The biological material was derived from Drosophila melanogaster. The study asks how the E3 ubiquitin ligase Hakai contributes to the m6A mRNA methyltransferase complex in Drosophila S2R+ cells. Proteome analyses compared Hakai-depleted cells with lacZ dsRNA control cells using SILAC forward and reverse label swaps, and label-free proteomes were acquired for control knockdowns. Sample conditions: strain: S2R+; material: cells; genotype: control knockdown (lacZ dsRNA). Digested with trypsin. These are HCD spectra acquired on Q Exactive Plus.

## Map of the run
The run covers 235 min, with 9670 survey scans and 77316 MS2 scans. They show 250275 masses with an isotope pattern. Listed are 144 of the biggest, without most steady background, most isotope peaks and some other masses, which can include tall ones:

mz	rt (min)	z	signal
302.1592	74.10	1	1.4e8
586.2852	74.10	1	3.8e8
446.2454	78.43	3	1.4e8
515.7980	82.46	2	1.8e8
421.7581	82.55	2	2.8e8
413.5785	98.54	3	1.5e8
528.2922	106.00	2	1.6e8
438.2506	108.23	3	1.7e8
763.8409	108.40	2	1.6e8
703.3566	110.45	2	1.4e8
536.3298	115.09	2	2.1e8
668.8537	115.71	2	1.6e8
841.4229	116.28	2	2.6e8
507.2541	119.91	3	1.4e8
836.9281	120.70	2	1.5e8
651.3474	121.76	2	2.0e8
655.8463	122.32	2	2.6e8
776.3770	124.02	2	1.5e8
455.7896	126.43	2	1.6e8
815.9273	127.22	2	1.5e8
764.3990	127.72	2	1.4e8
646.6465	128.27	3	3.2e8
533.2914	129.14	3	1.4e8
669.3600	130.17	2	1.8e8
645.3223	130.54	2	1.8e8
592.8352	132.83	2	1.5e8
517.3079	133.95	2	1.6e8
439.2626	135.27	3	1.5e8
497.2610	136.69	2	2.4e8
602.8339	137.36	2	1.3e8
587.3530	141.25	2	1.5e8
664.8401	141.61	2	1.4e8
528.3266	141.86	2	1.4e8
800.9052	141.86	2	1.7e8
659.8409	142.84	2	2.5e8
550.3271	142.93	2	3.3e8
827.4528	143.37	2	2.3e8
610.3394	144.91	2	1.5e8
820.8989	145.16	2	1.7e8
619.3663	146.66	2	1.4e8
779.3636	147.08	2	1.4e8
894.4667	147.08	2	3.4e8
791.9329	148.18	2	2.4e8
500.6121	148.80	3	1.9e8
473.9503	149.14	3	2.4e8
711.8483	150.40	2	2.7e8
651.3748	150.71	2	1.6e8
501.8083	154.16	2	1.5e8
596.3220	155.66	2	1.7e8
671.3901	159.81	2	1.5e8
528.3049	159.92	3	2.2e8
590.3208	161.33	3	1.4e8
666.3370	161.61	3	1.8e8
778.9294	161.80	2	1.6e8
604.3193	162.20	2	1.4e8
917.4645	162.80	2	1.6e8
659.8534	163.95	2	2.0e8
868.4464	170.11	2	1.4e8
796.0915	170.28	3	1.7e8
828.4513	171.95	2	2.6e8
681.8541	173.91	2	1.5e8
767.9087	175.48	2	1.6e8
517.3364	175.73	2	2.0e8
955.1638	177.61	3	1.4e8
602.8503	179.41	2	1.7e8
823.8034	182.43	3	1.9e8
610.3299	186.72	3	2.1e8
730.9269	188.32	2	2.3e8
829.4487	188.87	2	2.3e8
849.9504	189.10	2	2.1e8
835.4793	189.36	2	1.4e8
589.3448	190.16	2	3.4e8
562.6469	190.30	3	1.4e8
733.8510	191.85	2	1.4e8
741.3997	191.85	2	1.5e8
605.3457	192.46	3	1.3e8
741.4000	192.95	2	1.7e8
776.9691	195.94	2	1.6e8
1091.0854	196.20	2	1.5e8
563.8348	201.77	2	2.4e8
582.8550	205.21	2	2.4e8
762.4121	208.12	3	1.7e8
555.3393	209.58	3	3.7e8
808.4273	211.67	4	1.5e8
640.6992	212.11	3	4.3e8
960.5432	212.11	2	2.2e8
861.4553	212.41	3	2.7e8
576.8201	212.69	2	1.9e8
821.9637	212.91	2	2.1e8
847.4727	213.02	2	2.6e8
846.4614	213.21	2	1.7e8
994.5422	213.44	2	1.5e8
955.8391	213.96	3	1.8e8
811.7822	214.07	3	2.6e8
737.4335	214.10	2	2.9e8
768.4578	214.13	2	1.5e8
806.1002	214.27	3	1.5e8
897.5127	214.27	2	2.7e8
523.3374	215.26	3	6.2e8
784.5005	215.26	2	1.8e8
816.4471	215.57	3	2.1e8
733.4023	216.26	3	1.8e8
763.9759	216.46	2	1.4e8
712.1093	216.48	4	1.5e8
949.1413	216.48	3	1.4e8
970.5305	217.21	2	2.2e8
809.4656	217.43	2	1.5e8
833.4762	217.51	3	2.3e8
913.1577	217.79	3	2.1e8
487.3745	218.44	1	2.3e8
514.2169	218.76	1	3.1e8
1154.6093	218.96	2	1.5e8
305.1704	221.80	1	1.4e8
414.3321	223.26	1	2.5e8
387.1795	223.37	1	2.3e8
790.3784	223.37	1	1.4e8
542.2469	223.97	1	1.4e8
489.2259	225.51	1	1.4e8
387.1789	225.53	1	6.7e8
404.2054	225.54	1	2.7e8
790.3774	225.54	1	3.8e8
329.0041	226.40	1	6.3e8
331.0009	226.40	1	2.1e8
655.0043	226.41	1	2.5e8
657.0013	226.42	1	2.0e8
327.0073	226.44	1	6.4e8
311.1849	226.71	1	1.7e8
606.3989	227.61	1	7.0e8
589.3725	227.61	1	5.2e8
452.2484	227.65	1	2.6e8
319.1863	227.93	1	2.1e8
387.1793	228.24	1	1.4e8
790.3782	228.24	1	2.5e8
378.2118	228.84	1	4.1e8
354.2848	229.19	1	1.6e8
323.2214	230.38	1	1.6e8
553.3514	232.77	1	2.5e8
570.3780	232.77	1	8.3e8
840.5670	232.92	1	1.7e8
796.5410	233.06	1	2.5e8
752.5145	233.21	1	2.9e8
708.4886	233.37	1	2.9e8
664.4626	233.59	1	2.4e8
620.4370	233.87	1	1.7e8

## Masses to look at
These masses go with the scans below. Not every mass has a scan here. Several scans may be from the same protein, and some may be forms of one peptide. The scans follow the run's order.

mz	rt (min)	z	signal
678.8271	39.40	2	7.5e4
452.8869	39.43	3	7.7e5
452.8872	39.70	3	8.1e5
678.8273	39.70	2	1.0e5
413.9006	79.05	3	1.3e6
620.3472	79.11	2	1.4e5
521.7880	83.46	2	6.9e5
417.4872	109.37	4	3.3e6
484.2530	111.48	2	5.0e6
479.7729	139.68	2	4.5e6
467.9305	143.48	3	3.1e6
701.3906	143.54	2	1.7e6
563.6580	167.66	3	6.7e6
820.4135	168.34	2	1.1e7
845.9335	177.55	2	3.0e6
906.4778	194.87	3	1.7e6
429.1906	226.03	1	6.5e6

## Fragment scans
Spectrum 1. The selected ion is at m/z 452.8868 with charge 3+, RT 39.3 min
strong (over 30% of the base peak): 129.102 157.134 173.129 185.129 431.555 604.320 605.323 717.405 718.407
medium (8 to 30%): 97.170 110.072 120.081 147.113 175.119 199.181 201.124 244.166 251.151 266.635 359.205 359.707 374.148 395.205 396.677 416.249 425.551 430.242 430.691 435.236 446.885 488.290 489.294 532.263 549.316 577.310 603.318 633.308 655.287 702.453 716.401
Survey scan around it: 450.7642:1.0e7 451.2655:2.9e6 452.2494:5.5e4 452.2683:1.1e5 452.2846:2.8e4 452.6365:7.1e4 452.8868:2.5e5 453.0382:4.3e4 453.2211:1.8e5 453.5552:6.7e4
Annotated peaks: 175.119: y1; 395.205: y3; 532.263: y4; 266.635: y4^2+; 633.308: y5; 430.242: b4; 577.310: b5; 120.081: b2-NH3^2+; 549.316: a5; 431.555: precursor-CH4SO^3+; 446.885: precursor-H2O^3+; 110.072: imm. H
Best candidate: RVSSFM[Oxidation]THGYR
Confidence in the match: 99%
Lower-ranked matches: nothing close
From: Multifunctional protein r (r, P05990)

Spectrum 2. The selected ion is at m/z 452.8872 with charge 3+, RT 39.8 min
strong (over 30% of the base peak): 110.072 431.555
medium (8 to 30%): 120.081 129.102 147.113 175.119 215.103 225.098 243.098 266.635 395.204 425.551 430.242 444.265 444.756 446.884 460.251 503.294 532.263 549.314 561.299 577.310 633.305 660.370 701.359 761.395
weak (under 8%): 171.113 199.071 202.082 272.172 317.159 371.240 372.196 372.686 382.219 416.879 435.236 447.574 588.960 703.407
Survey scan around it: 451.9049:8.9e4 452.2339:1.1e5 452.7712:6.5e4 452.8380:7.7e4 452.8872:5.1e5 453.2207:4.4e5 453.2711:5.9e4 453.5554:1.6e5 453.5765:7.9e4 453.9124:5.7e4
The same precursor as scan 1 and at about the same time. Recurring here: scan 1's b4, b5, y1, y3, y4, y4^2+ and y5.
Annotated peaks: 175.119: y1; 395.204: y3; 532.263: y4; 266.635: y4^2+; 633.305: y5; 317.159: y5^2+; 430.242: b4; 577.310: b5; 120.081: b2-NH3^2+; 761.395: b7-CH4SO; 549.314: a5; 431.555: precursor-CH4SO^3+; 446.884: precursor-H2O^3+; 110.072: imm. H
Best candidate: RVSSFM[Oxidation]THGYR
Confidence in the match: 99%
Lower-ranked matches: nothing close
From: Multifunctional protein r (r, P05990)

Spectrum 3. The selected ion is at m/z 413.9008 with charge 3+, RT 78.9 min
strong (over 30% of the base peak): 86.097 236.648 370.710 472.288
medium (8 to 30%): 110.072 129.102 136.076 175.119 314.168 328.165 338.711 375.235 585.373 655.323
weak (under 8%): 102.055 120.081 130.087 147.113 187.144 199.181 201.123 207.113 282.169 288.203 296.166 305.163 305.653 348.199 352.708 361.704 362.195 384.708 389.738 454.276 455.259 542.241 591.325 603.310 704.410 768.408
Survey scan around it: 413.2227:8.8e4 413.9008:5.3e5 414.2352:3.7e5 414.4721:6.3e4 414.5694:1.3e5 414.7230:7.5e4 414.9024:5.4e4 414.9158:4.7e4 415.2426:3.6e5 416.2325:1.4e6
Annotated peaks: 175.119: y1; 288.203: y2; 375.235: y3; 472.288: y4; 236.648: y4^2+; 585.373: y5; 542.241: b4; 655.323: b5; 328.165: b5^2+; 768.408: b6; 384.708: b6^2+; 454.276: y4-H2O; 455.259: y4-NH3; 591.325: b5-CH4SO; 704.410: b6-CH4SO; 201.123: int. SI; 86.097: imm. L/I; 102.055: imm. E; 110.072: imm. H
Best candidate: HKM[Oxidation]ELLPSIR
Confidence in the match: 99%
Lower-ranked matches: nothing close
From: Multifunctional protein r (r, P05990)

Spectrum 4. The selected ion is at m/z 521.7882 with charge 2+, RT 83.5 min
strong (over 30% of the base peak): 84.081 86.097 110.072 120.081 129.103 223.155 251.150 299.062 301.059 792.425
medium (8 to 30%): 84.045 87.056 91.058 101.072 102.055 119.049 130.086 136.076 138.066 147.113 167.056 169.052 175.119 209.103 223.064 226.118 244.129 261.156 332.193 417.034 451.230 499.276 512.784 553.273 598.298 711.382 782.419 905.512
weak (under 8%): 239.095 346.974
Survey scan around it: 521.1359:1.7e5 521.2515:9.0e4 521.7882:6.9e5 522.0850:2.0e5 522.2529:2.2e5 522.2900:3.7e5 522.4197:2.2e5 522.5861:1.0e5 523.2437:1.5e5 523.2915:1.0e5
Annotated peaks: 147.113: y1; 261.156: y2; 332.193: y3; 792.425: y7; 905.512: y8; 251.150: b2; 451.230: b4; 226.118: b4^2+; 598.298: b5; 711.382: b6; 782.419: b7; 129.103: y1-H2O; 130.086: y1-NH3; 244.129: y2-NH3; 223.155: a2; 512.784: precursor-H2O^2+; 84.045: imm. E-H2O; 84.081: imm. K-NH3; 86.097: imm. L/I; 87.056: imm. N; 102.055: imm. E; 110.072: imm. H; 120.081: imm. F
Best candidate: HLAEFLANK
Confidence in the match: 99%
Lower-ranked matches: nothing close
From: Multifunctional protein r (r, P05990)

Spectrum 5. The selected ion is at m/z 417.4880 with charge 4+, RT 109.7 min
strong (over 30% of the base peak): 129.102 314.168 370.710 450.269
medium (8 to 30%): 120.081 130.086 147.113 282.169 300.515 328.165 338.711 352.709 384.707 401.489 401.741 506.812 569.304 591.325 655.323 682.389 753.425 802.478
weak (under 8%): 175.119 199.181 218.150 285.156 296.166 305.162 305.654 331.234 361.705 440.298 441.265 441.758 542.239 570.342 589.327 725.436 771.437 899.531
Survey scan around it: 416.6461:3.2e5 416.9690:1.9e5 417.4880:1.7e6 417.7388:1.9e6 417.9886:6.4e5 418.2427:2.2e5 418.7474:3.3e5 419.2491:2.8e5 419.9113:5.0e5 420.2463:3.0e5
Relative to scan 3, the neutral mass is about 427.24 Da heavier. Recurring here: that scan's b4, b5, b5^2+ and b6^2+. Moved by the same mass, divided by the ion's charge: that scan's y3 to 802.478 (y7 here), y4 to 899.531 (y8 here), y4^2+ to 450.269 (y8^2+ here).
Annotated peaks: 147.113: y1; 218.150: y2; 331.234: y3; 802.478: y7; 401.741: y7^2+; 899.531: y8; 450.269: y8^2+; 300.515: y8^3+; 506.812: y9^2+; 542.239: b4; 655.323: b5; 328.165: b5^2+; 384.707: b6^2+; 129.102: y1-H2O; 130.086: y1-NH3; 441.265: y8-H2O^2+; 441.758: y8-NH3^2+; 591.325: b5-CH4SO; 401.489: precursor-CH4SO^4+; 569.304: int. PSIRD; 682.389: int. PSIRDL
Best candidate: HKM[Oxidation]ELLPSIRDLAK
Confidence in the match: 99%
Lower-ranked matches: nothing close
From: Multifunctional protein r (r, P05990)

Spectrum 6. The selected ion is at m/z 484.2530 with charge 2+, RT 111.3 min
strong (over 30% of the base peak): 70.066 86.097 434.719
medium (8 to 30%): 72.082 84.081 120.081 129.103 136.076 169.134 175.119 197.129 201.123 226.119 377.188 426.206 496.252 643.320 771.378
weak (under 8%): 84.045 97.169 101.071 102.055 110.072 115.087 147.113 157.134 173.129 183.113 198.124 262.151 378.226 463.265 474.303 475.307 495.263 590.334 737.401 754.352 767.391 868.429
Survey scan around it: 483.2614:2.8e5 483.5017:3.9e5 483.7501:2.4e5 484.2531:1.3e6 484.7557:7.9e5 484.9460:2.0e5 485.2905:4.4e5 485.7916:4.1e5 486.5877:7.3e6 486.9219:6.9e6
Annotated peaks: 175.119: y1; 262.151: y2; 496.252: y4; 643.320: y5; 771.378: y6; 868.429: y7; 434.719: y7^2+; 197.129: b2; 754.352: y6-NH3; 377.188: y6-H2O^2+; 426.206: y7-NH3^2+; 169.134: a2; 198.124: int. PQ-CO; 226.119: int. PQ; 70.066: imm. P; 72.082: imm. V; 84.045: imm. Q-NH3; 101.071: imm. Q; 120.081: imm. F
Best candidate: VPQFSFSR
Confidence in the match: 99%
Lower-ranked matches: nothing close
From: Multifunctional protein r (r, P05990)

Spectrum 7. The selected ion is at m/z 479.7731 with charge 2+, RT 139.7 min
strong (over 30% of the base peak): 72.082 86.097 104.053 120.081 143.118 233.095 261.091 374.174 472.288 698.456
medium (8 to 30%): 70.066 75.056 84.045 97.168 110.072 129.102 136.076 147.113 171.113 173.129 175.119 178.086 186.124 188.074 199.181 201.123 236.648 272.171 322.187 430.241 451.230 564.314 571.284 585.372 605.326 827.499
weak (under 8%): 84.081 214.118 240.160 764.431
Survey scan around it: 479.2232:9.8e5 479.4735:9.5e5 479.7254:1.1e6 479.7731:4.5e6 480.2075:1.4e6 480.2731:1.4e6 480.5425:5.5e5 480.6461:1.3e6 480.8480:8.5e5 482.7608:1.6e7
Compared with scan 3, the neutral mass is about 281.15 Da lighter. Shared peaks include scan 3's y1, y4, y4^2+ and y5. Shifted by that mass: that scan's b4 to 261.091 (b2 here), b5 to 374.174 (b3 here).
Annotated peaks: 175.119: y1; 472.288: y4; 236.648: y4^2+; 585.372: y5; 698.456: y6; 827.499: y7; 261.091: b2; 374.174: b3; 233.095: a2; 173.129: int. SI-CO; 201.123: int. SI; 70.066: imm. P; 84.045: imm. E-H2O; 86.097: imm. L/I; 104.053: imm. M
Best candidate: MELLPSIR
Confidence in the match: 99%
Lower-ranked matches: nothing close
From: Multifunctional protein r (r, P05990)

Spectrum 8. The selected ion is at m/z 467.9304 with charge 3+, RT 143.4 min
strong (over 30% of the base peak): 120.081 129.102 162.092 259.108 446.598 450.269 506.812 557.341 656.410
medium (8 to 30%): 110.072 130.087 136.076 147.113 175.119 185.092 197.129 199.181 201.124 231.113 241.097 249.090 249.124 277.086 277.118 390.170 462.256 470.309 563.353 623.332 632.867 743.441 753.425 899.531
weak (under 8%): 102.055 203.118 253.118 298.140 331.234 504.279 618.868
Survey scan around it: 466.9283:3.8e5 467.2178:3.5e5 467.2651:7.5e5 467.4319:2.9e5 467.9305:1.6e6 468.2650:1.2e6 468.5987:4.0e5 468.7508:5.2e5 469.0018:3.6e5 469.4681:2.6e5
Compared with scan 5, the neutral mass is about 265.15 Da lighter. Shared peaks include that scan's y1, y3, y8, y8^2+ and y9^2+. Shifted by that mass: scan 5's b4 to 277.086 (b2 here), b5 to 390.170 (b3 here).
Annotated peaks: 147.113: y1; 331.234: y3; 899.531: y8; 450.269: y8^2+; 506.812: y9^2+; 563.353: y10^2+; 277.086: b2; 390.170: b3; 129.102: y1-H2O; 130.087: y1-NH3; 201.124: y2-NH3; 618.868: y11-H2O^2+; 249.090: a2; 446.598: precursor-CH4SO^3+; 462.256: precursor-NH3^3+; 102.055: imm. E
Best candidate: M[Oxidation]ELLPSIRDLAK
Confidence in the match: 90%
Lower-ranked matches: nothing close
From: Multifunctional protein r (r, P05990)

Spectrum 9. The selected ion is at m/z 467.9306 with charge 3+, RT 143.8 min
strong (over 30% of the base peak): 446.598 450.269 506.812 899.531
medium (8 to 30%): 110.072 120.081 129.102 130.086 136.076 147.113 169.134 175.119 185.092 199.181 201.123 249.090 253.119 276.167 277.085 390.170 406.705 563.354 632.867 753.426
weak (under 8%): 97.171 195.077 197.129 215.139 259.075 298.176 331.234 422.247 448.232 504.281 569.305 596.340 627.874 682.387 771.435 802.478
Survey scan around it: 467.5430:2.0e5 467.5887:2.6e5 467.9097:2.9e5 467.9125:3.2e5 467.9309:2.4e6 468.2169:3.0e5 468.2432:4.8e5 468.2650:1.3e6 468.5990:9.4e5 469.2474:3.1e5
Same precursor as scan 8 and at about the same time. Recurring here: scan 8's b2, b3, y1, y3, y8, y8^2+, y9^2+ and y10^2+.
Annotated peaks: 147.113: y1; 331.234: y3; 802.478: y7; 899.531: y8; 450.269: y8^2+; 506.812: y9^2+; 563.354: y10^2+; 627.874: y11^2+; 277.085: b2; 390.170: b3; 129.102: y1-H2O; 130.086: y1-NH3; 201.123: y2-NH3; 259.075: b2-H2O; 249.090: a2; 446.598: precursor-CH4SO^3+; 185.092: int. PS; 298.176: int. LPS; 569.305: int. PSIRD; 682.387: int. PSIRDL
Best candidate: M[Oxidation]ELLPSIRDLAK
Confidence in the match: 99%
Lower-ranked matches: nothing close
From: Multifunctional protein r (r, P05990)

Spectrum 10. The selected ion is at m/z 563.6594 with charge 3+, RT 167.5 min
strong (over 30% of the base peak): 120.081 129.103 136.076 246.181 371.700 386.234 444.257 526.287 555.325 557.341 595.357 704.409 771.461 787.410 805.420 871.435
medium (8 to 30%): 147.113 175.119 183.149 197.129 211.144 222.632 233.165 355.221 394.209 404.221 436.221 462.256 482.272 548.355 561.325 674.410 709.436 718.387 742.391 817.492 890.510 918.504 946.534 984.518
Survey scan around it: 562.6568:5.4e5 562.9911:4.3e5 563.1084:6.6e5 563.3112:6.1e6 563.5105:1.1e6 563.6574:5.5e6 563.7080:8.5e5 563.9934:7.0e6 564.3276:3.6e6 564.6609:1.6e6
Annotated peaks: 147.113: y1; 246.181: y2; 462.256: y4; 561.325: y5; 674.410: y6; 771.461: y7; 386.234: y7^2+; 555.325: b5; 718.387: b6; 805.420: b7; 918.504: b8; 129.103: y1-H2O; 787.410: b7-H2O; 394.209: b7-H2O^2+; 890.510: a8; 183.149: int. IP-CO; 211.144: int. IP; 526.287: int. PLVTD; 136.076: imm. Y
Best candidate: RLAVDYSIPLVTDVK
Confidence in the match: 99%
Lower-ranked matches: nothing close
From: Multifunctional protein r (r, P05990)
Probable second peptide in the scan: RVPELM[Oxidation]EIFLPATR, 3+, precursor 563.31. Ions: 175.119: y1; 444.257: y4; 482.272: b4; 557.341: y5; 595.357: b5; 704.409: y6; 742.391: b6; 817.492: y7; 871.435: b7; 946.534: y8; 984.518: b8

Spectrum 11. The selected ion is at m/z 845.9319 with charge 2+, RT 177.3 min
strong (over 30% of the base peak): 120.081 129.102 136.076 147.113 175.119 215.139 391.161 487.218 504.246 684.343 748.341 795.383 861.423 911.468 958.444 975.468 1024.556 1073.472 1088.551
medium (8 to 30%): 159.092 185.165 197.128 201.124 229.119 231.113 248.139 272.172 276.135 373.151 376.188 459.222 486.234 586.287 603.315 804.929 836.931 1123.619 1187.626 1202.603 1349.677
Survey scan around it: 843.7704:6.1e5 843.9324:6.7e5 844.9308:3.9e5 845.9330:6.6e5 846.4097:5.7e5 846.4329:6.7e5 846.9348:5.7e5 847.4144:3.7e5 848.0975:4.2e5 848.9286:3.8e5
Annotated peaks: 175.119: y1; 748.341: y8; 861.423: y9; 975.468: y10; 1088.551: y11; 1187.626: y12; 276.135: b2; 391.161: b3; 504.246: b4; 603.315: b5; 684.343: y8-CH4SO; 911.468: y10-CH4SO; 958.444: y10-NH3; 1024.556: y11-CH4SO; 1123.619: y12-CH4SO; 373.151: b3-H2O; 486.234: b4-H2O; 487.218: b4-NH3; 586.287: b5-NH3; 248.139: a2; 836.931: precursor-H2O^2+; 201.124: int. DL-CO; 229.119: int. DL; 376.188: int. FDL; 120.081: imm. F
Best candidate: QFDLVINLPSM[Oxidation]GGGAR
Confidence in the match: 40%
Lower-ranked matches: QFDLVINLPM[Oxidation]SGGGAR (confidence 35%)
The order of two neighbouring residues is in doubt.

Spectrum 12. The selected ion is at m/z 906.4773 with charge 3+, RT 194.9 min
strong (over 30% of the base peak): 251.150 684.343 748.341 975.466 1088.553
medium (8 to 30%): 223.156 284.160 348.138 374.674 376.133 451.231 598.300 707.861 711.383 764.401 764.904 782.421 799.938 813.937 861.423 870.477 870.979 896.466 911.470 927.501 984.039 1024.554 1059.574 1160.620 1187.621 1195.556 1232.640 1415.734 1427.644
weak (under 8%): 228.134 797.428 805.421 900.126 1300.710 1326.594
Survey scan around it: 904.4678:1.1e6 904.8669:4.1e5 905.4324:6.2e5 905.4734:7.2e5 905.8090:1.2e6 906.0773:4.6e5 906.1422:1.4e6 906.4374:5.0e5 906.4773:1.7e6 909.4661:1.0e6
Annotated peaks: 748.341: y8; 374.674: y8^2+; 861.423: y9; 975.466: y10; 1088.553: y11; 1187.621: y12; 1300.710: y13; 1415.734: y14; 1232.640: y23^2+; 251.150: b2; 451.231: b4; 598.300: b5; 711.383: b6; 782.421: b7; 896.466: b8; 1024.554: b9; 707.861: b12^2+; 764.401: b13^2+; 813.937: b14^2+; 870.477: b15^2+; 927.501: b16^2+; 984.039: b17^2+; 684.343: y8-CH4SO; 797.428: y9-CH4SO; 911.470: y10-CH4SO; 805.421: b14-NH3^2+; 223.156: a2; 228.134: int. IN; 764.904: b13^2+ isotope; 870.979: b15^2+ isotope
Best candidate: HLAEFLANKQFDLVINLPM[Oxidation]SGGGAR isolated at M+3
Confidence in the match: 98%
Lower-ranked matches: nothing close
From: Multifunctional protein r (r, P05990)

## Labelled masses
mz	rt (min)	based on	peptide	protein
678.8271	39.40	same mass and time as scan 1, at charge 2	RVSSFM[Oxidation]THGYR	r
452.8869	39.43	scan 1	RVSSFM[Oxidation]THGYR	r
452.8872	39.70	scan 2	RVSSFM[Oxidation]THGYR	r
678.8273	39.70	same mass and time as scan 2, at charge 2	RVSSFM[Oxidation]THGYR	r
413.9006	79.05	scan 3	HKM[Oxidation]ELLPSIR	r
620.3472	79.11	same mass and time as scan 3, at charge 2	HKM[Oxidation]ELLPSIR	r
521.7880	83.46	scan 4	HLAEFLANK	r
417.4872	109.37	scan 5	HKM[Oxidation]ELLPSIRDLAK	r
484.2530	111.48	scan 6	VPQFSFSR	r
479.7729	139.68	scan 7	MELLPSIR	r
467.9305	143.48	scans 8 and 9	M[Oxidation]ELLPSIRDLAK	r
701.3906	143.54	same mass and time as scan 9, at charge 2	M[Oxidation]ELLPSIRDLAK	r
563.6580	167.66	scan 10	RLAVDYSIPLVTDVK	r
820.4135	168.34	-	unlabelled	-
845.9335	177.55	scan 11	QFDLVINLPSM[Oxidation]GGGAR (only a guess)	-
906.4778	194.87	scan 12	HLAEFLANKQFDLVINLPM[Oxidation]SGGGAR isolated at M+3	r
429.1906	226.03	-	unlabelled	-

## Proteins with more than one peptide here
- Scans 1, 2, 3, 4, 5, 6, 7, 8, 9, 10 and 12: 9 peptides of Multifunctional protein r (r, P05990). These scans cover residues 1277-1284, 1338-1351, 1394-1429 and 1432-1446 of its 2224 residues.